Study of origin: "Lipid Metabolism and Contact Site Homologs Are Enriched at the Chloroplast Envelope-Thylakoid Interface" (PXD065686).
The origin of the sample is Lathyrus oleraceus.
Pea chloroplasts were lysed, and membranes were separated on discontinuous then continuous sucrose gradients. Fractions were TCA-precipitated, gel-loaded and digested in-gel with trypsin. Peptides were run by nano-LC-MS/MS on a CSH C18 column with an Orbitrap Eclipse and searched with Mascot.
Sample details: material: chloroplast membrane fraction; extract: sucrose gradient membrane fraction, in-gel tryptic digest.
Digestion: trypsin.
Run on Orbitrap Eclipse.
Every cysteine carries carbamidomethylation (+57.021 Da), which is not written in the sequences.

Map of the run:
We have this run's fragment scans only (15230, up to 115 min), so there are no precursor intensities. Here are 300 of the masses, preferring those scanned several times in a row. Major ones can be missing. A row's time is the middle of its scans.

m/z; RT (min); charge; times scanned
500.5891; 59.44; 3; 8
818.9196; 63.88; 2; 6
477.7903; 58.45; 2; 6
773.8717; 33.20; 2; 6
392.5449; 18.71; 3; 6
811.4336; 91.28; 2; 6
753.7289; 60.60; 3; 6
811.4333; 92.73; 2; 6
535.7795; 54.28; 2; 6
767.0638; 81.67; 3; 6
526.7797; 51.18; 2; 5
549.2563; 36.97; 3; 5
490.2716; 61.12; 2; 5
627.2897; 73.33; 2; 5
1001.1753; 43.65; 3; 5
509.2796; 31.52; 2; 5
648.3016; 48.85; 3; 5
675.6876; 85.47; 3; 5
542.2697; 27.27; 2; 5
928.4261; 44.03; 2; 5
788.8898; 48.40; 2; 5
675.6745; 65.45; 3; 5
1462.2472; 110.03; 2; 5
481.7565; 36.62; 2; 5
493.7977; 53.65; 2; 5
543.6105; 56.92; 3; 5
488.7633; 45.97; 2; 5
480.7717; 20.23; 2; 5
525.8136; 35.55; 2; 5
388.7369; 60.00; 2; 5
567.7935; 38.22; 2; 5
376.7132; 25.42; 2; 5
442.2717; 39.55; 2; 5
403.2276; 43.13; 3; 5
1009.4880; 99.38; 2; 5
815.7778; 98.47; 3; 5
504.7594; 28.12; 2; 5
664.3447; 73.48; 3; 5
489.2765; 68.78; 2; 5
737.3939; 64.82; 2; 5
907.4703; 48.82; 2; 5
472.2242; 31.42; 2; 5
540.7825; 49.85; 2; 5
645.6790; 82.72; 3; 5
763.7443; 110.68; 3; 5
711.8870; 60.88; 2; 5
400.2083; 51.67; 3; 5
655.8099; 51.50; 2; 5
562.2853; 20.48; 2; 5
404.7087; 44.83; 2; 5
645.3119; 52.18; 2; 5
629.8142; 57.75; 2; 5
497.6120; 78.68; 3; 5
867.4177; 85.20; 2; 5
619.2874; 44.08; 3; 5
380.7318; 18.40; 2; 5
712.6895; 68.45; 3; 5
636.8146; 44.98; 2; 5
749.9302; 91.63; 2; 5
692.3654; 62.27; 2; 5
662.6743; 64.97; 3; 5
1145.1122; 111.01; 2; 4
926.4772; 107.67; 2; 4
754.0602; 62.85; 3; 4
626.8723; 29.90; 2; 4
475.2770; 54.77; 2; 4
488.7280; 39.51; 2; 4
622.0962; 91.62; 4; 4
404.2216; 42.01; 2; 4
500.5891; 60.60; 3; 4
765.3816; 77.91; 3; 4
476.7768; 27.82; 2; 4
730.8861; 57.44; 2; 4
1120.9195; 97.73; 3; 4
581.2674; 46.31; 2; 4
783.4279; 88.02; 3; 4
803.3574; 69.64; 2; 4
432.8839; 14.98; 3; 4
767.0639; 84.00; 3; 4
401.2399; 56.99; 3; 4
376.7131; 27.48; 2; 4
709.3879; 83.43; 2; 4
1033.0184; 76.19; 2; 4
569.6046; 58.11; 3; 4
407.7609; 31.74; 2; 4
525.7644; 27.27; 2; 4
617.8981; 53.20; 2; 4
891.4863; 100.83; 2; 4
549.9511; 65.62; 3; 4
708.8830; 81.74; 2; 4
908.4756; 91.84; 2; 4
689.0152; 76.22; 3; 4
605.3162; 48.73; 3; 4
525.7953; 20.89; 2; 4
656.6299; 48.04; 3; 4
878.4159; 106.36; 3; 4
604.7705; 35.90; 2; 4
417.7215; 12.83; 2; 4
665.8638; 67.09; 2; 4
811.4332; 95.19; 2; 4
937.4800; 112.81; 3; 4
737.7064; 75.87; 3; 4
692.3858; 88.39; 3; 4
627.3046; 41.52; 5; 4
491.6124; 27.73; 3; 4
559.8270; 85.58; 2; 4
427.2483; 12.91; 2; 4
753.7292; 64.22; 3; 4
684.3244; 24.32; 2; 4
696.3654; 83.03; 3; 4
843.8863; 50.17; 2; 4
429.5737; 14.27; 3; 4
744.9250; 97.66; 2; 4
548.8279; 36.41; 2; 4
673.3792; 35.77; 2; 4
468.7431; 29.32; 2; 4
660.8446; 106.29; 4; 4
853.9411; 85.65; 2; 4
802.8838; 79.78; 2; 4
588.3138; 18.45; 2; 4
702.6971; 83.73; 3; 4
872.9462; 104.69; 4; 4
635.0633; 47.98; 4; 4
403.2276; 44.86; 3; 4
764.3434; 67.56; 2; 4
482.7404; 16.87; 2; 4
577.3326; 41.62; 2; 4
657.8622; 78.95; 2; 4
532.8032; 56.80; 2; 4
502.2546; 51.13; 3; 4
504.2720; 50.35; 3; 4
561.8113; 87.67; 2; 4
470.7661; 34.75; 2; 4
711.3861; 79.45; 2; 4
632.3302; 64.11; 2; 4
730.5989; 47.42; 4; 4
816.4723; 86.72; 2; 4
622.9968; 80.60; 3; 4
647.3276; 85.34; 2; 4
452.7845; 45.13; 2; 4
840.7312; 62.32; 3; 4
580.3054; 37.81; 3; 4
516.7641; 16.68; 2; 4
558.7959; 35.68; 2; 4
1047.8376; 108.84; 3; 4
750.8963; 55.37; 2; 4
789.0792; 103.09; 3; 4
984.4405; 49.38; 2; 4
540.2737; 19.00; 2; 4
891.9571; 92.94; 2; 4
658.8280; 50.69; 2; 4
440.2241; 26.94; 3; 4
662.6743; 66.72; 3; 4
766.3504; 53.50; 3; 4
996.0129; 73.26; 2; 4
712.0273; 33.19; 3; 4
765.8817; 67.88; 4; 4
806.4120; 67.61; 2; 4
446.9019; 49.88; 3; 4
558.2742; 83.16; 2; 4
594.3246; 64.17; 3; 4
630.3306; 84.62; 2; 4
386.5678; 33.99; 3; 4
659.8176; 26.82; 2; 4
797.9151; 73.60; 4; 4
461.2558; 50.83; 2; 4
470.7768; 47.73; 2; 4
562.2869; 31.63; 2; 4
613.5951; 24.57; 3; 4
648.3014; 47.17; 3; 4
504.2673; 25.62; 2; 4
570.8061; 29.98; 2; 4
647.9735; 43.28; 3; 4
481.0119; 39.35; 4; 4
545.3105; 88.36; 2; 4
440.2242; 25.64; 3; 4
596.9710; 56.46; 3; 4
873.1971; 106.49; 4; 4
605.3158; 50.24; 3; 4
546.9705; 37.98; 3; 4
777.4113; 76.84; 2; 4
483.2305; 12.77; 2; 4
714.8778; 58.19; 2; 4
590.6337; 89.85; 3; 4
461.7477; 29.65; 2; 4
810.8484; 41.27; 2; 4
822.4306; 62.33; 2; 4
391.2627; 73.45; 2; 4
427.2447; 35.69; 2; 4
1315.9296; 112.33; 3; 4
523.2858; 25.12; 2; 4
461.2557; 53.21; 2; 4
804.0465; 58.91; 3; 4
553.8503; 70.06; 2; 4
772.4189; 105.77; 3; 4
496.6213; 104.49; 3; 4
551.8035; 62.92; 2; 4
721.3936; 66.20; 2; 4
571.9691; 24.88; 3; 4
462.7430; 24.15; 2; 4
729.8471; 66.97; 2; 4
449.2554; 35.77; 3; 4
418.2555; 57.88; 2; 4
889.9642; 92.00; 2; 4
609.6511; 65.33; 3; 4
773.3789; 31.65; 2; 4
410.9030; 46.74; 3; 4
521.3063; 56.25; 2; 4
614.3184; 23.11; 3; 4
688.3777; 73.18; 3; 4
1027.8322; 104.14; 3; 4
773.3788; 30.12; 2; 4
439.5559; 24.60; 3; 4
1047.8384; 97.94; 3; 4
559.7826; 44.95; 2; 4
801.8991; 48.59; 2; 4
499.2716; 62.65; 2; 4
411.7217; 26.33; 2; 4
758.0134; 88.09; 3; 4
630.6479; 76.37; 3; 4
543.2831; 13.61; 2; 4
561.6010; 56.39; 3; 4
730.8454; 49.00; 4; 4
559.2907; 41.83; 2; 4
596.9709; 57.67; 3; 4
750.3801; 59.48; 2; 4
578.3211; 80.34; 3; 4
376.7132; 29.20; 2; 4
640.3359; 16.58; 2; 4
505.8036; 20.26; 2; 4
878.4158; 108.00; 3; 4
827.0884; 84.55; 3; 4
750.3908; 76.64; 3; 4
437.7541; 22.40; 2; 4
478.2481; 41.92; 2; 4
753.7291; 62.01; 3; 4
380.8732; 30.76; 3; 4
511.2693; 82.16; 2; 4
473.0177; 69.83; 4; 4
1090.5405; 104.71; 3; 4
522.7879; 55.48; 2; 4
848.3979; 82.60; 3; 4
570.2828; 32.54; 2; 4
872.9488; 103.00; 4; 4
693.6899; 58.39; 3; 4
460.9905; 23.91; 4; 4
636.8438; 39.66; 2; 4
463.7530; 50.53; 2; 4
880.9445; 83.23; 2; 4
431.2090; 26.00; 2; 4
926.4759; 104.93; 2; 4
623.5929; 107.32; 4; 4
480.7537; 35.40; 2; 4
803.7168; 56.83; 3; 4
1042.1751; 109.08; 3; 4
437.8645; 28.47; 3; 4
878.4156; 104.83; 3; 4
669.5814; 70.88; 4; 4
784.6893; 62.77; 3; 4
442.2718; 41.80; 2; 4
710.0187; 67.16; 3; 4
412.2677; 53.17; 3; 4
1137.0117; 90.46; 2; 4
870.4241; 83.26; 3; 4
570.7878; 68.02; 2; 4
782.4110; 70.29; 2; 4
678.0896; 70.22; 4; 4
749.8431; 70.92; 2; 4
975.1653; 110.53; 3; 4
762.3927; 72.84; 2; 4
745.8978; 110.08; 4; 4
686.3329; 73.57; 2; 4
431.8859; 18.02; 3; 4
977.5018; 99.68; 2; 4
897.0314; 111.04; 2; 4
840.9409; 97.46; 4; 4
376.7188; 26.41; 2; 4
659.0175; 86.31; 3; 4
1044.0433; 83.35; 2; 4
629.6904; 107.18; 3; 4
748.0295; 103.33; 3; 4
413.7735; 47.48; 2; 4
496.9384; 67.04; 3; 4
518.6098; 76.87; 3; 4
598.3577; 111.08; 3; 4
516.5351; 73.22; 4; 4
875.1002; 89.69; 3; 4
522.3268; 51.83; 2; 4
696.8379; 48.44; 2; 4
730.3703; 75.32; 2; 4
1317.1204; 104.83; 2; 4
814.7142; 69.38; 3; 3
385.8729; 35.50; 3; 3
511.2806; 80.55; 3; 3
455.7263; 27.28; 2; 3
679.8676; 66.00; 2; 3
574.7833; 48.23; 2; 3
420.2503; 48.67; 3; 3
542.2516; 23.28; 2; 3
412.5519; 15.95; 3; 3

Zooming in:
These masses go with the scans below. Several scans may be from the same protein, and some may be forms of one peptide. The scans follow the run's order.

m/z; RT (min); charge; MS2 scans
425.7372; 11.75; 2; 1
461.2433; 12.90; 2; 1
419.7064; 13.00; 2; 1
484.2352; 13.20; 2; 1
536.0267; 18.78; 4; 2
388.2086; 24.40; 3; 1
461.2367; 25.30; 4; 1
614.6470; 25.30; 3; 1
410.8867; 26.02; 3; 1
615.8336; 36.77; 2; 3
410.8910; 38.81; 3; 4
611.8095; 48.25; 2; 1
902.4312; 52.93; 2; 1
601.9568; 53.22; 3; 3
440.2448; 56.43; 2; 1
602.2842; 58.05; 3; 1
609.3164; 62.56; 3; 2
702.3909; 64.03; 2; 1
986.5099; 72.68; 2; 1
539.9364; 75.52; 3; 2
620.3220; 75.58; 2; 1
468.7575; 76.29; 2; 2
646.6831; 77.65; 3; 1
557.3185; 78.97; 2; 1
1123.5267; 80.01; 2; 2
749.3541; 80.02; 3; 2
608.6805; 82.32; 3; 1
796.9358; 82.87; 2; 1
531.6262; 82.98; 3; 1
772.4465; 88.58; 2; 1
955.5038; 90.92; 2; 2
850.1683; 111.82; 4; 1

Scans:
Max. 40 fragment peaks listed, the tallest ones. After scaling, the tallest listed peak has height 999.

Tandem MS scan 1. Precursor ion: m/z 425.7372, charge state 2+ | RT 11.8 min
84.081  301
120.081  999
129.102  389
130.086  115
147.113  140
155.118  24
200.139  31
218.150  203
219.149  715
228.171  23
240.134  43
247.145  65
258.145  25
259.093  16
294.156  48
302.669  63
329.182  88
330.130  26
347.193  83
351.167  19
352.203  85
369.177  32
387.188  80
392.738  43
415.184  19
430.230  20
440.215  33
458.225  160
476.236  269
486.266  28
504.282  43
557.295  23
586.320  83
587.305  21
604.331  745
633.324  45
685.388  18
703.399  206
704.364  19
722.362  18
Candidate: FVKEEAK
Conf.: 99%
From: Transmembrane protein (KIW84_057884, A0A9D4X5Q5)
Interpreted peaks:
mz,ion
84.081,immonium K-NH3
120.081,immonium F
129.102,y1-H2O
130.086,y1-NH3
147.113,y1
200.139,y2-H2O
218.150,y2
219.149,a2
228.171,int VK
240.134,int KE-H2O
247.145,b2
258.145,int KE
259.093,int EE
294.156,y5-NH3 2+
302.669,y5 2+
329.182,y3-H2O
330.130,int EEA
347.193,y3
352.203,y6 2+
369.177,int KEE-H2O
387.188,int KEE
458.225,y4-H2O
476.236,y4
504.282,b4
586.320,y5-H2O
587.305,y5-NH3
604.331,y5
633.324,b5
685.388,y6-H2O
703.399,y6
704.364,b6

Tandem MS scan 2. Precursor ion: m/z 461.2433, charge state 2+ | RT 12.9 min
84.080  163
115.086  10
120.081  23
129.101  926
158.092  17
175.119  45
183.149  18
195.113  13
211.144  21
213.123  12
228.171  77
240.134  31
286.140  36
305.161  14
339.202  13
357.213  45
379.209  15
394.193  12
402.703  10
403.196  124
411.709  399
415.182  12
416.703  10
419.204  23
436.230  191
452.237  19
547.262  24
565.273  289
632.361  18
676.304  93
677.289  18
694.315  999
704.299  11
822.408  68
Candidate: VKEEGGFR
Conf.: 99%
From: Uncharacterized protein (KIW84_064018, A0A9D5AAH8)
Interpreted peaks:
mz,ion
84.080,immonium K-NH3
120.081,immonium F
158.092,y1-NH3
175.119,y1
211.144,b2-NH3
228.171,b2
305.161,y2-NH3
339.202,b3-H2O
357.213,b3
379.209,y3
402.703,y7-H2O 2+
403.196,y7-NH3 2+
411.709,y7 2+
419.204,y4-NH3
436.230,y4
452.237,p-H2O 2+
547.262,y5-H2O
565.273,y5
676.304,y6-H2O
677.289,y6-NH3
694.315,y6
822.408,y7

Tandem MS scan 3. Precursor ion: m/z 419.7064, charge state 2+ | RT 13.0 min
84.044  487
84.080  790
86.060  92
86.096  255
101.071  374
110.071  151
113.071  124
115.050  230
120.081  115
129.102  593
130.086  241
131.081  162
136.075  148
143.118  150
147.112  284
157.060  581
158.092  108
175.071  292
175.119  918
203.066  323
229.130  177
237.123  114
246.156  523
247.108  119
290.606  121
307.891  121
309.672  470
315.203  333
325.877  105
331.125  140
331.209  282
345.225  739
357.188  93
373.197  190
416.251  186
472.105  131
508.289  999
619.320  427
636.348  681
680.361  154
Candidate: SDQYVAR
Conf.: 99%
From: NAD(P)-binding domain-containing protein (KIW84_034442, A0A9D4Y402)
Interpreted peaks:
mz,ion
84.044,immonium Q-NH3
101.071,immonium Q
136.075,immonium Y
158.092,y1-NH3
175.071,a2
175.119,y1
203.066,b2
229.130,y2-NH3
246.156,y2
331.125,b3
345.225,y3
508.289,y4
619.320,y5-NH3
636.348,y5

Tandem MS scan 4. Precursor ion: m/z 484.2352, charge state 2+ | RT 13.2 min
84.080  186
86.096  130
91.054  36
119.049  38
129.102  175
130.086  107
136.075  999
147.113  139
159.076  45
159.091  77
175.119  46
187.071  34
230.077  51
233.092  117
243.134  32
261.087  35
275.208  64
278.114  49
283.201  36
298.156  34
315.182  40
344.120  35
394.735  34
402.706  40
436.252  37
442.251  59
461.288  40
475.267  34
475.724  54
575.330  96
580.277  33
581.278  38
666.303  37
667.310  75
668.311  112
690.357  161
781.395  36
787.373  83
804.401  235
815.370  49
Candidate: YNDNWKK
Conf.: 99%
From: Uncharacterized protein (KIW84_072900, A0A9D4ZXX7)
Interpreted peaks:
mz,ion
84.080,immonium K-NH3
129.102,y1-H2O
130.086,y1-NH3
136.075,immonium Y
147.113,y1
159.091,immonium W
230.077,int ND
261.087,b2-NH3
275.208,y2
278.114,b2
315.182,int WK
344.120,int NDN
402.706,y6 2+
461.288,y3
475.724,p-NH3 2+
575.330,y4
690.357,y5
787.373,y6-NH3
804.401,y6

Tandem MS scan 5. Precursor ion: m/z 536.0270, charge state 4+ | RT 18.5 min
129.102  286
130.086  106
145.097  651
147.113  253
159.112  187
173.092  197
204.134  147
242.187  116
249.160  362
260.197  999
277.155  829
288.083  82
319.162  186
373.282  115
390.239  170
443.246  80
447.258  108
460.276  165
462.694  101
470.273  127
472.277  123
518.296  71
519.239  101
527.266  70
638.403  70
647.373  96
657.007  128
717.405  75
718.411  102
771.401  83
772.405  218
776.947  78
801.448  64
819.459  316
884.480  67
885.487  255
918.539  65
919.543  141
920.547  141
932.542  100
Candidate: TADGDEGGKHQLITATVKDGK
Conf.: 99%
From: Oxygen-evolving enhancer protein 2, chloroplastic (PSBP, P16059)
Interpreted peaks:
mz,ion
129.102,y1-H2O
130.086,y1-NH3
145.097,a2
147.113,y1
173.092,b2
204.134,y2
288.083,int DGD
319.162,y3
447.258,y4
518.296,y15 3+
647.373,y6
657.007,y19 3+
718.411,y7
776.947,y15 2+
801.448,y8-H2O
819.459,y8
932.542,y9

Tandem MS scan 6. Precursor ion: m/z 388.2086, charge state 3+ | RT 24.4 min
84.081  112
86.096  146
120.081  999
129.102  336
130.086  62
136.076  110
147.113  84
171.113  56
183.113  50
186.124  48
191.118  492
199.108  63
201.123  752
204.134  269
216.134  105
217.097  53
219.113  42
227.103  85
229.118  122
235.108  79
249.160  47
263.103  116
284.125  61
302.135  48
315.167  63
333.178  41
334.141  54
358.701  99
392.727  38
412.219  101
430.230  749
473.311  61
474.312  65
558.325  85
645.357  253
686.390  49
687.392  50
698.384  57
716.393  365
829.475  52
Candidate: AFDLASKPEGK
Conf.: 99%
From: NAD(P)-binding domain-containing protein (KIW84_034442, A0A9D4Y402)
Interpreted peaks:
mz,ion
84.081,immonium K-NH3
86.096,immonium L/I
120.081,immonium F
129.102,y1-H2O
130.086,y1-NH3
147.113,y1
186.124,y2-H2O
191.118,a2
199.108,int PE-CO
201.123,int DL-CO
204.134,y2
216.134,int SK
219.113,b2
227.103,int PE
229.118,int DL
235.108,int FD-CO
263.103,int FD
284.125,int PEG
315.167,y3-H2O
333.178,y3
334.141,b3
358.701,y7 2+
412.219,y4-H2O
430.230,y4
558.325,y5
645.357,y6
698.384,y7-H2O
716.393,y7
829.475,y8

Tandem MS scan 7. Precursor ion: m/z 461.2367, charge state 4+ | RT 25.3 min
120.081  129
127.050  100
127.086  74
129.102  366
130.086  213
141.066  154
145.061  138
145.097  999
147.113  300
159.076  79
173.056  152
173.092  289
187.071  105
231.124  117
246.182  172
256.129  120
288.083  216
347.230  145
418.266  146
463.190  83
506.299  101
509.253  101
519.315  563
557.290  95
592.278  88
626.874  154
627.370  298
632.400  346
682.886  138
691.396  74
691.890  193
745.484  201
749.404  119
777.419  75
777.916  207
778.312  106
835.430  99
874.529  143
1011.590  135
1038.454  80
Compared with scan 5, the neutral mass is about 299.16 Da lighter. Recurring here: that scan's b2 and y1. Moved by the same mass, divided by the ion's charge: that scan's y15 2+ to 627.370 (y12 2+ here), y19 3+ to 557.290 (y16 3+ here).
Candidate: TADGDEGGKHQ[Deamidated]LITATVK
Conf.: 99%
From: Oxygen-evolving enhancer protein 2, chloroplastic (PSBP, P16059)
Interpreted peaks:
mz,ion
129.102,y1-H2O
130.086,y1-NH3
145.061,int DG-CO
145.097,a2
147.113,y1
159.076,int AD-CO
173.056,int DG
173.092,b2
187.071,int AD
246.182,y2
288.083,int DGD
347.230,y3
418.266,y4
506.299,y9 2+
519.315,y5
557.290,y16 3+
627.370,y12 2+
632.400,y6
682.886,y13-H2O 2+
691.890,y13 2+
745.484,y7
749.404,y14 2+
777.916,y15 2+
835.430,y16 2+
874.529,y8
1011.590,y9

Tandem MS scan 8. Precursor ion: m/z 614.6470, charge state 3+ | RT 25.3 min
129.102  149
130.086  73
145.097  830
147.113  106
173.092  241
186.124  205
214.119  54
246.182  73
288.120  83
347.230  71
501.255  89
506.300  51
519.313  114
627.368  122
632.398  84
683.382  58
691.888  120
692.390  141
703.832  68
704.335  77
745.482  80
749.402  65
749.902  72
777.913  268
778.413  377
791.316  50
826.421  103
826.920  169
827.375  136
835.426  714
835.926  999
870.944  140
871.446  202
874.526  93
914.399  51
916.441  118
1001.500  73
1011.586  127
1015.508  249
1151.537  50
The same neutral mass as scan 7, in a different charge state and at about the same time. Shared peaks include that scan's y8, y9, y9 2+, y12 2+, y13 2+, y14 2+, y15 2+ and y16 2+.
Candidate: TADGDEGGKHQ[Deamidated]LITATVK
Conf.: 99%
From: Oxygen-evolving enhancer protein 2, chloroplastic (PSBP, P16059)
Interpreted peaks:
mz,ion
129.102,y1-H2O
130.086,y1-NH3
145.097,a2
147.113,y1
173.092,b2
186.124,int GK
246.182,y2
288.120,b3
347.230,y3
506.300,y9 2+
519.313,y5
627.368,y12 2+
632.398,y6
691.888,y13 2+
692.390,y13 2+ M+1
703.832,b14-H2O 2+
704.335,b14-H2O 2+ M+1
745.482,y7
749.402,y14 2+
749.902,y14 2+ M+1
777.913,y15 2+
778.413,y15 2+ M+1
826.421,y16-H2O 2+
826.920,y16-NH3 2+
835.426,y16 2+
835.926,y16 2+ M+1
870.944,y17 2+
871.446,y17 2+ M+1
874.526,y8
1011.586,y9

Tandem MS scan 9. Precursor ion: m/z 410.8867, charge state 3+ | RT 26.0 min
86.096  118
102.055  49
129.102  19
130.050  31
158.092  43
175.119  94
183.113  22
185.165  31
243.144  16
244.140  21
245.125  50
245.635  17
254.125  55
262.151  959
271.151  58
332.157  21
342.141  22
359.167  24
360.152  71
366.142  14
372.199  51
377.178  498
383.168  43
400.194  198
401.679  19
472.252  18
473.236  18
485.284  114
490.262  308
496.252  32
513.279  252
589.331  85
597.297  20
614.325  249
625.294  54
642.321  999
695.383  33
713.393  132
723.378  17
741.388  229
Candidate: none found

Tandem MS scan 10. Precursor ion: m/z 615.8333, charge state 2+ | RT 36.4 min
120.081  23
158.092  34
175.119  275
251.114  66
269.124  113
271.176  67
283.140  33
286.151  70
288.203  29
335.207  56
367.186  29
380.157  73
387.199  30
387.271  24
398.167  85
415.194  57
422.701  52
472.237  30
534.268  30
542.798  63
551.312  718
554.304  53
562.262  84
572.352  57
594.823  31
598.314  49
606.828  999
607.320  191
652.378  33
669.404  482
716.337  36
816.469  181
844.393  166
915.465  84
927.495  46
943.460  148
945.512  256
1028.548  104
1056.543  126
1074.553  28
Candidate: EREFPGQVLR
Conf.: 99%
From: Oxygen-evolving enhancer protein 2, chloroplastic (PSBP, P16059)
Interpreted peaks:
mz,ion
120.081,immonium F
158.092,y1-NH3
175.119,y1
269.124,b2-NH3
271.176,y2-NH3
283.140,int PGQ
286.151,b2
288.203,y2
335.207,y6 2+
387.199,a3
387.271,y3
398.167,b3-NH3
415.194,b3
422.701,b7 2+
472.237,b8 2+
534.268,a4
542.798,y9-NH3 2+
551.312,y9 2+
562.262,b4
572.352,y5
606.828,p-H2O 2+
607.320,p-NH3 2+
652.378,y6-NH3
669.404,y6
716.337,b6
816.469,y7
844.393,b7
915.465,a8
943.460,b8
945.512,y8
1028.548,a9
1056.543,b9

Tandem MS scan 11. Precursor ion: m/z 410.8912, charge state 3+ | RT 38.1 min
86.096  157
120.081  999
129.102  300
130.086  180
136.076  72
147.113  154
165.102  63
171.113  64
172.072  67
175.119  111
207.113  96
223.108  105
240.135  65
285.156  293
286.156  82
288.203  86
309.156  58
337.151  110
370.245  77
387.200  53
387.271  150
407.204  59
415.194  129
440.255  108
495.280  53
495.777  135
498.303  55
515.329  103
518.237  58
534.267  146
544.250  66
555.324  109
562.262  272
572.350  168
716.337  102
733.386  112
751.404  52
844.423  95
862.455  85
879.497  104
Same neutral mass as scan 10, in a different charge state, but 2 min later. Recurring here: scan 10's b3, b4, b6, y1, y2, y3 and y5.
Candidate: EREFPGQVLR
Conf.: 99%
From: Oxygen-evolving enhancer protein 2, chloroplastic (PSBP, P16059)
Interpreted peaks:
mz,ion
86.096,immonium L/I
120.081,immonium F
175.119,y1
285.156,int GQV
288.203,y2
370.245,y3-NH3
387.200,a3
387.271,y3
415.194,b3
498.303,y4-NH3
515.329,y4
534.267,a4
544.250,b4-H2O
555.324,y5-NH3
562.262,b4
572.350,y5
716.337,b6

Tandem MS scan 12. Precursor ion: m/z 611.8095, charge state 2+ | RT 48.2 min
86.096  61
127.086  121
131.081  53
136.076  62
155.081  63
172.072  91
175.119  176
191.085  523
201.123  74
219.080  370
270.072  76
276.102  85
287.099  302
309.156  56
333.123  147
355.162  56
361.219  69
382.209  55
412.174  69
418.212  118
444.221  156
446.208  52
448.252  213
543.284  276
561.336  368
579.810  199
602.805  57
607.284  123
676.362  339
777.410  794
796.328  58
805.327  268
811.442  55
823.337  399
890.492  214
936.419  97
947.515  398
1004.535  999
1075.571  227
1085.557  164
Candidate: M[Oxidation]AGGLTDLSSVR
Conf.: 99%
From: Beta-galactosidase (KIW84_030866, A0A9D4XTJ1)
Interpreted peaks:
mz,ion
86.096,immonium L/I
155.081,b2-CH4SO
175.119,y1
191.085,a2
201.123,int LS
219.080,b2
276.102,b3
333.123,b4
361.219,y3
382.209,b5-CH4SO
418.212,a5
446.208,b5
448.252,y4
561.336,y5
579.810,p-CH4SO 2+
602.805,p-H2O 2+
676.362,y6
777.410,y7
890.492,y8
947.515,y9
1004.535,y10
1075.571,y11

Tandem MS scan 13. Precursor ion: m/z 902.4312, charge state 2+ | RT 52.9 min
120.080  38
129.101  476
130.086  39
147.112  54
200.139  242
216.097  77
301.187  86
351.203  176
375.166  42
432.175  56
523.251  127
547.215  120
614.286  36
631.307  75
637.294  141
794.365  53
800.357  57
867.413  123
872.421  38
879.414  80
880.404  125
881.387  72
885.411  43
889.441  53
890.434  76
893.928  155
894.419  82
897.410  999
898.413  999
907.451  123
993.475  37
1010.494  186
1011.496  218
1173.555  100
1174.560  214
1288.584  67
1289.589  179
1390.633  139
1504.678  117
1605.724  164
Candidate: AKTNTDYLPYNGDGFK
Conf.: 99%
From: Oxygen-evolving enhancer protein 2, chloroplastic (PSBP, P16059)
Interpreted peaks:
mz,ion
120.080,immonium F
129.101,y1-H2O
130.086,y1-NH3
147.112,y1
200.139,b2
216.097,int TN
301.187,b3
351.203,y3
375.166,int PYN
432.175,int TNTD
523.251,y5
547.215,int PYNGD
631.307,b6
637.294,y6
794.365,b7
800.357,y7
889.441,b8-H2O
897.410,y8
898.413,y8 M+1
907.451,b8
993.475,y9-NH3
1010.494,y9
1011.496,y9 M+1
1173.555,y10
1288.584,y11

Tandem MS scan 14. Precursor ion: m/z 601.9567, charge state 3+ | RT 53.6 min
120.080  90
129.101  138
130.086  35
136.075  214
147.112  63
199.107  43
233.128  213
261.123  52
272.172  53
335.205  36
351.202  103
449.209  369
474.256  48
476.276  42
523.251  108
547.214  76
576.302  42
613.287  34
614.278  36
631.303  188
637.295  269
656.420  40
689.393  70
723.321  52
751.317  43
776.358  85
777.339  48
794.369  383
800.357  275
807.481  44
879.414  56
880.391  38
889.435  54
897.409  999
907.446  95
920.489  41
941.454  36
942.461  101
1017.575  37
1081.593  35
The same neutral mass as scan 13, in a different charge state. Recurring here: scan 13's b7, b8, y1, y3, y5, y6, y7 and y8.
Candidate: AKTNTDYLPYNGDGFK
Conf.: 99%
From: Oxygen-evolving enhancer protein 2, chloroplastic (PSBP, P16059)
Interpreted peaks:
mz,ion
120.080,immonium F
129.101,y1-H2O
130.086,y1-NH3
136.075,immonium Y
147.112,y1
233.128,int PY-CO
261.123,int PY
351.202,y3
449.209,y8 2+
523.251,y5
547.214,int PYNGD
613.287,b6-H2O
614.278,b6-NH3
631.303,b6
637.295,y6
776.358,b7-H2O
777.339,b7-NH3
794.369,b7
800.357,y7
880.391,y8-NH3
889.435,b8-H2O
897.409,y8
907.446,b8

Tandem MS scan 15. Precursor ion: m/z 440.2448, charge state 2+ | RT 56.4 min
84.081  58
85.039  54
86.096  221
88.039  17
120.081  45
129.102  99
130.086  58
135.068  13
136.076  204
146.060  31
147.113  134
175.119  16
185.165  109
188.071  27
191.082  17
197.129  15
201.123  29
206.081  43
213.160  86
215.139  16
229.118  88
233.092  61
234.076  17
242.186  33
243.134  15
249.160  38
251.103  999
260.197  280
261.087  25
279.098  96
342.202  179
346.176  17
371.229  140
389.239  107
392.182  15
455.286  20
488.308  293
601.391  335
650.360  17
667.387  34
Candidate: DYIVELK
Conf.: 99%
From: Inactive ATP-dependent zinc metalloprotease FTSHI 1 (KIW84_070709, A0A9D4VH19)
Interpreted peaks:
mz,ion
84.081,immonium K-NH3
86.096,immonium L/I
88.039,a1
129.102,y1-H2O
130.086,y1-NH3
136.076,immonium Y
147.113,y1
185.165,int IV-CO
201.123,int VE-CO
213.160,int IV
215.139,int EL-CO
229.118,int VE
242.186,y2-H2O
243.134,int EL
251.103,a2
260.197,y2
261.087,b2-H2O
279.098,b2
342.202,int IVE
371.229,y3-H2O
389.239,y3
392.182,b3
455.286,int IVEL
488.308,y4
601.391,y5

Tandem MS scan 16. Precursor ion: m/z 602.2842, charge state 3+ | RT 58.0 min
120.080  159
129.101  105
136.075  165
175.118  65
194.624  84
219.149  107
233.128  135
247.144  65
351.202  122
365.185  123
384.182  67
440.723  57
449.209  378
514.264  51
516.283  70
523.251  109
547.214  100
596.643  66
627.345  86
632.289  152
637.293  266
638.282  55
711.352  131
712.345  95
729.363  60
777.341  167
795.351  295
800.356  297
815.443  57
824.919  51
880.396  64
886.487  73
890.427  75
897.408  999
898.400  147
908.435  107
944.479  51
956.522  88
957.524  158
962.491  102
Against scan 14, the neutral mass is about 0.98 Da heavier. The peaks in common include that scan's y3, y5, y6, y7, y8 and y8 2+. Shifted by that mass: scan 14's b6 to 632.289, b7 to 795.351, b8 to 908.435.
Candidate: AKTN[Deamidated]TDYLPYNGDGFK
Conf.: 80%
From: Oxygen-evolving enhancer protein 2, chloroplastic (PSBP, P16059), if the peptide is right
Interpreted peaks:
mz,ion
120.080,immonium F
129.101,y1-H2O
136.075,immonium Y
351.202,y3
449.209,y8 2+
523.251,y5
547.214,int PYNGD
632.289,b6
637.293,y6
777.341,b7-H2O
795.351,b7
800.356,y7
890.427,b8-H2O
897.408,y8
908.435,b8

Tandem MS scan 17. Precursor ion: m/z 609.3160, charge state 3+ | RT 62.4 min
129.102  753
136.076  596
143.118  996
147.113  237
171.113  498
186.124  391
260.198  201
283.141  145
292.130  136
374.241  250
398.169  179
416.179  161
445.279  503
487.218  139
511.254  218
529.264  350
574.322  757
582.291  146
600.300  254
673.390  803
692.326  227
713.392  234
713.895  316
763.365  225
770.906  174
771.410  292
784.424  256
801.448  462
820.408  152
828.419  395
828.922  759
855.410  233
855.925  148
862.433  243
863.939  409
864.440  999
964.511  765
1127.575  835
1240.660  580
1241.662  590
Candidate: VADDGKLYYQVEANIK
Conf.: 99%
From: PsbP domain-containing protein 1 (KIW84_030677, A0A9D5AUA0)
Interpreted peaks:
mz,ion
129.102,y1-H2O
136.076,immonium Y
143.118,a2
147.113,y1
171.113,b2
186.124,int GK
260.198,y2
292.130,int YQ
374.241,y3
416.179,int DDGK
445.279,y4
574.322,y5
673.390,y6
713.392,y12 2+
713.895,y12 2+ M+1
770.906,y13 2+
771.410,y13 2+ M+1
784.424,y7-NH3
801.448,y7
828.419,y14 2+
828.922,y14 2+ M+1
862.433,b8
863.939,y15 2+
964.511,y8
1127.575,y9
1240.660,y10
1241.662,y10 M+1

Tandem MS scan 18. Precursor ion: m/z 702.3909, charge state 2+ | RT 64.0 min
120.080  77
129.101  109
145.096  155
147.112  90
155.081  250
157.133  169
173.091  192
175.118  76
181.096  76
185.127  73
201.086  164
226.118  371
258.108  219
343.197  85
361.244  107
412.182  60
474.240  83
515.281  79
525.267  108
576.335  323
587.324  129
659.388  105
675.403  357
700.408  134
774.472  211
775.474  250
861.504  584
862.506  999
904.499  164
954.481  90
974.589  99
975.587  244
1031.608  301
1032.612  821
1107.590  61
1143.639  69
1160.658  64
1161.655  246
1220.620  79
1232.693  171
Candidate: ATAEGLSVVSQTLK
Conf.: 99%
From: Band 7 domain-containing protein (KIW84_052216, A0A9D5AEM3)
Interpreted peaks:
mz,ion
129.101,y1-H2O
145.096,a2
147.112,y1
155.081,b2-H2O
173.091,b2
201.086,int AE
226.118,b3-H2O
258.108,int AEG
343.197,int QTL
361.244,y3
412.182,b5-H2O
525.267,b6-H2O
576.335,y5
675.403,y6
774.472,y7
861.504,y8
974.589,y9
1031.608,y10
1160.658,y11
Probable second peptide in the scan: ALSNDGFLLNNAR [z=2] - y1 175.118, b2 185.127, y4 474.240, y5 587.324, y6 700.408, y8 904.499

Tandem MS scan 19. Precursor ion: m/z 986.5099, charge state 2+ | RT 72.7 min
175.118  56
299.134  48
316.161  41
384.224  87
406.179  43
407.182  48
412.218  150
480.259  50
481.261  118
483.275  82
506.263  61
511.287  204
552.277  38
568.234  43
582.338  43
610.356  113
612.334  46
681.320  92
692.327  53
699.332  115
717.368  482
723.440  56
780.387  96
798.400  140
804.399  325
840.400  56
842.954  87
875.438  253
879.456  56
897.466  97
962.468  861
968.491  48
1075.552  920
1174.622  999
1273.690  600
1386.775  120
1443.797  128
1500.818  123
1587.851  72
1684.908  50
Candidate: ADTPSGGLVVISASPGGPAYR
Conf.: 99%
From: C-terminal processing peptidase (KIW84_063777, A0A9D4WAY5)
Interpreted peaks:
mz,ion
175.118,y1
299.134,int PSGG
412.218,int PSGGL
511.287,int PSGGLV
568.234,b7-H2O
681.320,b8-H2O
699.332,b8
717.368,y7
780.387,b9-H2O
798.400,b9
804.399,y8
842.954,y18 2+
875.438,y9
879.456,b10-H2O
897.466,b10
962.468,y10
1075.552,y11
1174.622,y12
1273.690,y13
1386.775,y14
1443.797,y15
1500.818,y16
1587.851,y17
1684.908,y18

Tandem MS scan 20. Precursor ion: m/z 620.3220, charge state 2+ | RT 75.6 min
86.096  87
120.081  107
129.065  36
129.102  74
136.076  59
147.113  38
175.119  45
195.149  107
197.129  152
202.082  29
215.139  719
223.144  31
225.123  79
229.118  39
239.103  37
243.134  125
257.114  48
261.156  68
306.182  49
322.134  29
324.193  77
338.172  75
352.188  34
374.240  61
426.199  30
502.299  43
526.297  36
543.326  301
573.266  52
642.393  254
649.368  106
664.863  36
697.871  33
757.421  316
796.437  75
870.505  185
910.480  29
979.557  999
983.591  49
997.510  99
Candidate: ELSNFFQINK
Conf.: 99%
From: Peptidase M16C associated domain-containing protein (KIW84_046508, A0A9D4XR61)
Interpreted peaks:
mz,ion
86.096,immonium L/I
120.081,immonium F
129.102,y1-H2O
147.113,y1
215.139,a2
225.123,b2-H2O
243.134,b2
261.156,y2
374.240,y3
426.199,b4-H2O
502.299,y4
573.266,b5-H2O
649.368,y5
796.437,y6
910.480,y7
997.510,y8

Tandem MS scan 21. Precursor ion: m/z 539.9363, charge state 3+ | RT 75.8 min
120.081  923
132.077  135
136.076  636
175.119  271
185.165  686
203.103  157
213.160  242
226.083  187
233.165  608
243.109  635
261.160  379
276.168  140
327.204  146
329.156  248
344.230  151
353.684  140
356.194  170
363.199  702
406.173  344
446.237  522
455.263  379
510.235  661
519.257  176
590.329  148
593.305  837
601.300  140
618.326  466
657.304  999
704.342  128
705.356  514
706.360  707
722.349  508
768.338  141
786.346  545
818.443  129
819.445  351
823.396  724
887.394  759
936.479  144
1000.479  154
Candidate: VLNQYLTEFM[Oxidation]STR
Conf.: 99%
From: PsbP domain-containing protein 1 (KIW84_030677, A0A9D5AUA0)
Interpreted peaks:
mz,ion
120.081,immonium F
136.076,immonium Y
175.119,y1
185.165,a2
213.160,b2
243.109,int NQ
276.168,y2
327.204,b3
329.156,y5 2+
356.194,int LNQ
363.199,y3
406.173,int NQY
446.237,y4-CH4SO
455.263,b4
510.235,y4
519.257,int LNQY
590.329,a5
593.305,y5-CH4SO
601.300,b5-NH3
618.326,b5
657.304,y5
722.349,y6-CH4SO
768.338,y6-H2O
786.346,y6
823.396,y7-CH4SO
887.394,y7
936.479,y8-CH4SO
1000.479,y8

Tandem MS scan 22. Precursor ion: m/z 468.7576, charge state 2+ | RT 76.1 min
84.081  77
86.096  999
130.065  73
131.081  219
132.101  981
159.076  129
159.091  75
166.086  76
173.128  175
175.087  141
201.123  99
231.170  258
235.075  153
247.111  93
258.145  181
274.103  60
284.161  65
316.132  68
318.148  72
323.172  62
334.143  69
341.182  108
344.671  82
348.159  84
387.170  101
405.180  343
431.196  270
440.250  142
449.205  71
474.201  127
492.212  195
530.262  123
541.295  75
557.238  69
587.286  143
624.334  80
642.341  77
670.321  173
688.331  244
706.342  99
Candidate: SAVM[Oxidation]SLTVL
Conf.: 99%
From: Uncharacterized protein (KIW84_064018, A0A9D5AAH8)
Interpreted peaks:
mz,ion
86.096,immonium L/I
131.081,a2
132.101,y1
159.076,b2
173.128,int SL-CO
201.123,int SL
231.170,y2
235.075,int M[Oxidation]S
247.111,int VM[Oxidation]
258.145,b3
316.132,int VM[Oxidation]S-H2O
318.148,int AVM[Oxidation]
334.143,int VM[Oxidation]S
341.182,b4-CH4SO
348.159,int M[Oxidation]SL
387.170,b4-H2O
405.180,b4
449.205,int M[Oxidation]SLT
474.201,b5-H2O
492.212,b5
541.295,b6-CH4SO
587.286,b6-H2O
642.341,b7-CH4SO
688.331,b7-H2O
706.342,b7

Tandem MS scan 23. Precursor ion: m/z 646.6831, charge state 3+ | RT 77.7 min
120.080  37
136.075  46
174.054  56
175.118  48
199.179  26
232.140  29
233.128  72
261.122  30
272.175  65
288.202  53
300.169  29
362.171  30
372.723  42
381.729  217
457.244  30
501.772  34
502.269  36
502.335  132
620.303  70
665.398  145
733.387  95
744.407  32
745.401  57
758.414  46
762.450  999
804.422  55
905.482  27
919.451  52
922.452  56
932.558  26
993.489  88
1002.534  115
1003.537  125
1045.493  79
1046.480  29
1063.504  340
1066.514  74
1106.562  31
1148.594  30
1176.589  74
Candidate: KAEQYLADSGIPYTIIR
Conf.: 50%
Alternative assignments: KAEQYLADSGLPYTIIR (confidence 50%)
From: NAD(P)-binding domain-containing protein (KIW84_034442, A0A9D4Y402)
Interpreted peaks (first sequence):
mz,ion
136.075,immonium Y
175.118,y1
233.128,int PY-CO
261.122,int PY
288.202,y2
362.171,int PYT
372.723,y6-H2O 2+
381.729,y6 2+
457.244,b4
502.335,y4
620.303,b5
665.398,y5
733.387,b6
762.450,y6
804.422,b7
919.451,b8
932.558,y8
1045.493,b10-H2O
1046.480,b10-NH3
1063.504,b10
1148.594,a11
1176.589,b11

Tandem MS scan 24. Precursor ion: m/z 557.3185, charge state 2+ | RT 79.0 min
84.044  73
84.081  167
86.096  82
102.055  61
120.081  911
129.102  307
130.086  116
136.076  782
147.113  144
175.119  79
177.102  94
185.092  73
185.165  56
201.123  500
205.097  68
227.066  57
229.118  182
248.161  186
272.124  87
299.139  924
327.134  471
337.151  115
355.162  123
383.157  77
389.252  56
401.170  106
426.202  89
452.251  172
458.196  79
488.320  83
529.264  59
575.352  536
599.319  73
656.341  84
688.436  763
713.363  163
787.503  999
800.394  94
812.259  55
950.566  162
Candidate: YYVLSVLTR
Conf.: 99%
From: a variant or close relative of Oxygen-evolving enhancer protein 2, chloroplastic (PSBP, P16059)
Interpreted peaks:
mz,ion
86.096,immonium L/I
136.076,immonium Y
175.119,y1
201.123,int LS
299.139,a2
327.134,b2
389.252,y3
426.202,b3
488.320,y4
575.352,y5
688.436,y6
787.503,y7
950.566,y8

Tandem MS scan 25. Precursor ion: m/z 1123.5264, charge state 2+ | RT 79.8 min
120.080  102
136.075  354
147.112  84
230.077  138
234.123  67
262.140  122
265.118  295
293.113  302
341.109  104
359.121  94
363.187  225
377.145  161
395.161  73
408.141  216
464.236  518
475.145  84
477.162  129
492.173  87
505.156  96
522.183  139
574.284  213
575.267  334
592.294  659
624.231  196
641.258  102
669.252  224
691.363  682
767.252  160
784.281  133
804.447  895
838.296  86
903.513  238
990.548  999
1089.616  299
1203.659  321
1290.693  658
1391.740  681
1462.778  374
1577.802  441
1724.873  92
Candidate: YEDNFDATSNVSVLVQTTDK
Conf.: 99%
From: Oxygen-evolving enhancer protein 2, chloroplastic (PSBP, P16059)
Interpreted peaks:
mz,ion
120.080,immonium F
136.075,immonium Y
147.112,y1
230.077,int DN
262.140,y2
265.118,a2
293.113,b2
341.109,int EDN-H2O
359.121,int EDN
363.187,y3
377.145,int DNF
408.141,b3
464.236,y4
492.173,int DNFD
505.156,b4-NH3
522.183,b4
574.284,y5-H2O
575.267,y5-NH3
592.294,y5
641.258,a5
669.252,b5
691.363,y6
767.252,b6-NH3
784.281,b6
804.447,y7
838.296,b7-NH3
903.513,y8
990.548,y9
1089.616,y10
1203.659,y11
1290.693,y12
1391.740,y13
1462.778,y14
1577.802,y15
1724.873,y16

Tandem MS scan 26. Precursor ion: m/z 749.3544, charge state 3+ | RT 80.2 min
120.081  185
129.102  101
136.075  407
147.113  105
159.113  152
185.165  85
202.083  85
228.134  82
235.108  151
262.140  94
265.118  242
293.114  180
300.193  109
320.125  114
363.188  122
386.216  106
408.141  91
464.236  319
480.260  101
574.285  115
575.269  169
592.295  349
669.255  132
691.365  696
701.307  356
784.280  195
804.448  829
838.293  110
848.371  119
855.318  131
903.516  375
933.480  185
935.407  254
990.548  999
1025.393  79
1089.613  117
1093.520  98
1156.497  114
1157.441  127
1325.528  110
The same neutral mass as scan 25, at another charge and at about the same time. Recurring here: that scan's y3, y4, y5, y6, y7, y8, y9 and y10.
Candidate: YEDNFDATSNVSVLVQTTDK
Conf.: 99%
From: Oxygen-evolving enhancer protein 2, chloroplastic (PSBP, P16059)
Interpreted peaks:
mz,ion
120.081,immonium F
129.102,y1-H2O
136.075,immonium Y
147.113,y1
202.083,int SN
228.134,int VQ
262.140,y2
265.118,a2
293.114,b2
300.193,int SVL
363.188,y3
408.141,b3
464.236,y4
574.285,y5-H2O
575.269,y5-NH3
592.295,y5
669.255,b5
691.365,y6
784.280,b6
804.448,y7
838.293,b7-NH3
855.318,b7
903.516,y8
990.548,y9
1025.393,b9-H2O
1089.613,y10
1157.441,b10
1325.528,b12-H2O

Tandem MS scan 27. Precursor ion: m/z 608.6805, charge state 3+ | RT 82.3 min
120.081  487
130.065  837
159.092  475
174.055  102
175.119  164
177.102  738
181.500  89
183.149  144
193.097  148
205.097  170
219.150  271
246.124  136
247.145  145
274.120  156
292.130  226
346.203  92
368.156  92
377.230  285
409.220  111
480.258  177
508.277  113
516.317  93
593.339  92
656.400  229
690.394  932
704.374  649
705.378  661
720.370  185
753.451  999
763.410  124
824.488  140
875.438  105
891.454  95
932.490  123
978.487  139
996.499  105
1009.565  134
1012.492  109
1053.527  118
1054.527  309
Candidate: VFVGLPTTGGAAPPAEIVK
Conf.: 90%
From: Mitochondrial phosphate carrier protein 3 (KIW84_033143, A0A9D5AZK3)
Interpreted peaks:
mz,ion
120.081,immonium F
219.150,a2
247.145,b2
377.230,y7 2+
508.277,int PPAEI
516.317,b5
656.400,y6
753.451,y7
824.488,y8
1009.565,y11

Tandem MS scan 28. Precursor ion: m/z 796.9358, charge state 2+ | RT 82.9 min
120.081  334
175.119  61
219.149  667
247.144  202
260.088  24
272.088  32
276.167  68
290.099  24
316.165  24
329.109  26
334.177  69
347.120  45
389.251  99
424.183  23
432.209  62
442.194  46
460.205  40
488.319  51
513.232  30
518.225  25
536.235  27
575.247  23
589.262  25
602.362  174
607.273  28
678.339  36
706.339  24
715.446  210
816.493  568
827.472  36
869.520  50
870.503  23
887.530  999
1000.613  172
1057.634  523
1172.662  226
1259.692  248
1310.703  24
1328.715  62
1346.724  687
Candidate: FVSSDGLATLNVITR
Conf.: 99%
From: Uncharacterized protein (KIW84_064018, A0A9D5AAH8)
Interpreted peaks:
mz,ion
120.081,immonium F
175.119,y1
219.149,a2
247.144,b2
260.088,int SDG
272.088,int SSD-H2O
276.167,y2
290.099,int SSD
316.165,b3-H2O
334.177,b3
347.120,int SSDG
389.251,y3
488.319,y4
518.225,b5-H2O
536.235,b5
575.247,b6-H2O
602.362,y5
706.339,b7
715.446,y6
816.493,y7
869.520,y8-H2O
870.503,y8-NH3
887.530,y8
1000.613,y9
1057.634,y10
1172.662,y11
1259.692,y12
1328.715,y13-H2O
1346.724,y13

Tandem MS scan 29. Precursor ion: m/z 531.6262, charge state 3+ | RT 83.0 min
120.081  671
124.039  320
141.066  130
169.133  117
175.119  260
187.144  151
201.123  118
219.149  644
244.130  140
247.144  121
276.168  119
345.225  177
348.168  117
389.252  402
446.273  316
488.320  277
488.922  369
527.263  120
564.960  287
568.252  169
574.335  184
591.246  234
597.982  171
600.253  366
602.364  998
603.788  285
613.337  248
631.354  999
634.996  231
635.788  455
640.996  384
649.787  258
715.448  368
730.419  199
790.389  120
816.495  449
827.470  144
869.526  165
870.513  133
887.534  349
Same neutral mass as scan 28, at another charge and at about the same time. Shared peaks include that scan's y1, y2, y3, y4, y5, y6, y7 and y8.
Candidate: FVSSDGLATLNVITR
Conf.: 99%
From: Uncharacterized protein (KIW84_064018, A0A9D5AAH8)
Interpreted peaks:
mz,ion
120.081,immonium F
175.119,y1
219.149,a2
247.144,b2
276.168,y2
389.252,y3
488.320,y4
602.364,y5
715.448,y6
816.495,y7
869.526,y8-H2O
870.513,y8-NH3
887.534,y8

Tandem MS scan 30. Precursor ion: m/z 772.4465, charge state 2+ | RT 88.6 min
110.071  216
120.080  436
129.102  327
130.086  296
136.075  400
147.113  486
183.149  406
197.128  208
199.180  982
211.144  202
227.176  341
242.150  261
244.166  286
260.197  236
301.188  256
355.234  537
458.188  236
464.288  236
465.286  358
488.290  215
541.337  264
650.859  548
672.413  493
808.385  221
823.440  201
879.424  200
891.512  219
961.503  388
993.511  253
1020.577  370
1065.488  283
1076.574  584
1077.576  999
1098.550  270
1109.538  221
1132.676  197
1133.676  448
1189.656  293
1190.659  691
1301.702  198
Candidate: LLQIGEQNLAFGLK
Conf.: 90%
From: Coenzyme Q-binding protein COQ10 START domain-containing protein (KIW84_064278, A0A9D4WDI5)
Interpreted peaks:
mz,ion
120.080,immonium F
129.102,y1-H2O
130.086,y1-NH3
147.113,y1
199.180,a2
227.176,b2
260.197,y2
355.234,b3
464.288,y4
1076.574,y10
1189.656,y11

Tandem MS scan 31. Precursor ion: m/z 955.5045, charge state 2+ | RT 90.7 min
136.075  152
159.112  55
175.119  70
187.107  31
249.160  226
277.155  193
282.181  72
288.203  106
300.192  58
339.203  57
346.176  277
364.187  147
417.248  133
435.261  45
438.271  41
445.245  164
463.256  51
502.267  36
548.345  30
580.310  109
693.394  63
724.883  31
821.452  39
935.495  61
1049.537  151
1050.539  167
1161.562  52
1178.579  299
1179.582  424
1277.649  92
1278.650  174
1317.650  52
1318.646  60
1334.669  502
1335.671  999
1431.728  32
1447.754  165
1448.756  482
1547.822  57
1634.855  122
Candidate: YLSVLGVENNQLYELR
Conf.: 99%
From: PsbP domain-containing protein 1 (KIW84_030677, A0A9D5AUA0)
Interpreted peaks:
mz,ion
136.075,immonium Y
159.112,int SV-CO
175.119,y1
187.107,int SV
249.160,a2
277.155,b2
282.181,int LSV-H2O
288.203,y2
300.192,int LSV
346.176,b3-H2O
364.187,b3
417.248,y3
435.261,a4
445.245,b4-H2O
463.256,b4
580.310,y4
693.394,y5
821.452,y6
935.495,y7
1049.537,y8
1050.539,y8 M+1
1161.562,y9-NH3
1178.579,y9
1179.582,y9 M+1
1277.649,y10
1317.650,y11-NH3
1318.646,y11-NH3 M+1
1334.669,y11
1447.754,y12

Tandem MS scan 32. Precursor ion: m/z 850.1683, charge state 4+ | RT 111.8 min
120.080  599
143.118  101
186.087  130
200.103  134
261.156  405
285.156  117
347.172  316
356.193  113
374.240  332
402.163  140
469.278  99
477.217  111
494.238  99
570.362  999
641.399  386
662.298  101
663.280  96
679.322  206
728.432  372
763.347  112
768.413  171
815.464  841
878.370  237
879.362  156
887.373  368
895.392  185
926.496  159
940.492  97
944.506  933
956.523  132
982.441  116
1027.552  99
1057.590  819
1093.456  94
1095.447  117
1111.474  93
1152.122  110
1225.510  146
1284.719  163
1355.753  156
Candidate: QAFFGQTDSEGGFDTNAVAVANILESSAPVIGGK
Conf.: 99%
From: Oxygen-evolving enhancer protein 2, chloroplastic (PSBP, P16059)
Interpreted peaks:
mz,ion
120.080,immonium F
186.087,int GQ
200.103,b2
261.156,y3
285.156,int NAV
347.172,b3
356.193,int NAVA
374.240,y4
402.163,int GQTD
477.217,b4-NH3
494.238,b4
570.362,y6
641.399,y7
662.298,b6-NH3
679.322,b6
728.432,y8
763.347,b7-NH3
815.464,y9
878.370,b8-NH3
895.392,b8
926.496,y10-H2O
944.506,y10
1057.590,y11
1093.456,b10-H2O
1111.474,b10
1225.510,b12
1284.719,y13
1355.753,y14

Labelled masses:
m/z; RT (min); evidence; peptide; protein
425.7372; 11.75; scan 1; FVKEEAK; Transmembrane protein (A0A9D4X5Q5)
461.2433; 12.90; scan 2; VKEEGGFR; Uncharacterized protein (A0A9D5AAH8)
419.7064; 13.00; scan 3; SDQYVAR; NAD(P)-binding domain-containing protein (A0A9D4Y402)
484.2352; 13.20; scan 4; YNDNWKK; Uncharacterized protein (A0A9D4ZXX7)
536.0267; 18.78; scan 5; TADGDEGGKHQLITATVKDGK; PSBP
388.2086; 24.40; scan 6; AFDLASKPEGK; NAD(P)-binding domain-containing protein (A0A9D4Y402)
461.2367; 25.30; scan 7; TADGDEGGKHQ[Deamidated]LITATVK; PSBP
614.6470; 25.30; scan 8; TADGDEGGKHQ[Deamidated]LITATVK; PSBP
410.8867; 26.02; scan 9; unlabelled; -
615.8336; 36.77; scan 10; EREFPGQVLR; PSBP
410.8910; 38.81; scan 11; EREFPGQVLR; PSBP
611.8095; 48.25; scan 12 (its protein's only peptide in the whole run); M[Oxidation]AGGLTDLSSVR; Beta-galactosidase (A0A9D4XTJ1) (rests on one peptide)
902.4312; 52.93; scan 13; AKTNTDYLPYNGDGFK; PSBP
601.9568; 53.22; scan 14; AKTNTDYLPYNGDGFK; PSBP
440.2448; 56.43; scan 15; DYIVELK; Inactive ATP-dependent zinc metalloprotease FTSHI 1 (A0A9D4VH19)
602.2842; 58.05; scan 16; AKTN[Deamidated]TDYLPYNGDGFK (uncertain); PSBP, if the peptide is right
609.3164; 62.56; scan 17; VADDGKLYYQVEANIK; PsbP domain-containing protein 1 (A0A9D5AUA0)
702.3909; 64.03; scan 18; ATAEGLSVVSQTLK; Band 7 domain-containing protein (A0A9D5AEM3)
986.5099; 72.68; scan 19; ADTPSGGLVVISASPGGPAYR; C-terminal processing peptidase (A0A9D4WAY5)
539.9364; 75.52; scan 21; VLNQYLTEFM[Oxidation]STR; PsbP domain-containing protein 1 (A0A9D5AUA0)
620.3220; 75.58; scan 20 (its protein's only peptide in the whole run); ELSNFFQINK; Peptidase M16C associated domain-containing protein (A0A9D4XR61) (rests on one peptide)
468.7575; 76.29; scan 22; SAVM[Oxidation]SLTVL; Uncharacterized protein (A0A9D5AAH8)
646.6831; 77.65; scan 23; KAEQYLADSGIPYTIIR (I or L uncertain); NAD(P)-binding domain-containing protein (A0A9D4Y402)
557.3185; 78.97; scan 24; YYVLSVLTR; a variant or close relative of PSBP
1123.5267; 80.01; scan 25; YEDNFDATSNVSVLVQTTDK; PSBP
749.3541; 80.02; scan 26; YEDNFDATSNVSVLVQTTDK; PSBP
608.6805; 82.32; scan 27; VFVGLPTTGGAAPPAEIVK; Mitochondrial phosphate carrier protein 3 (A0A9D5AZK3)
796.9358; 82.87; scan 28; FVSSDGLATLNVITR; Uncharacterized protein (A0A9D5AAH8)
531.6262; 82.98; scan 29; FVSSDGLATLNVITR; Uncharacterized protein (A0A9D5AAH8)
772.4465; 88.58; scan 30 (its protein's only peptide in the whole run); LLQIGEQNLAFGLK; Coenzyme Q-binding protein COQ10 START domain-containing protein (A0A9D4WDI5) (rests on one peptide)
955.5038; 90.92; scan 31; YLSVLGVENNQLYELR; PsbP domain-containing protein 1 (A0A9D5AUA0)
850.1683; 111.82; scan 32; QAFFGQTDSEGGFDTNAVAVANILESSAPVIGGK; PSBP

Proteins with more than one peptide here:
- Scans 2, 22, 28 and 29: 3 peptides of Uncharacterized protein (KIW84_064018, A0A9D5AAH8). These scans cover residues 129-143, 186-193 and 239-247 of its 247 residues.
- Scans 3, 6 and 23: 3 peptides of NAD(P)-binding domain-containing protein (KIW84_034442, A0A9D4Y402). These scans cover residues 104-110, 233-249 and 301-311 of its 329 residues.
- Scans 5, 7, 8, 10, 11, 13, 14, 24, 25, 26 and 32: 7 peptides of Oxygen-evolving enhancer protein 2, chloroplastic (PSBP, P16059) or of its close relatives. Scan 16 may belong here too.
- Scans 17, 21 and 31: 3 peptides of PsbP domain-containing protein 1 (KIW84_030677, A0A9D5AUA0). These scans cover residues 138-150, 166-181 and 206-221 of its 250 residues.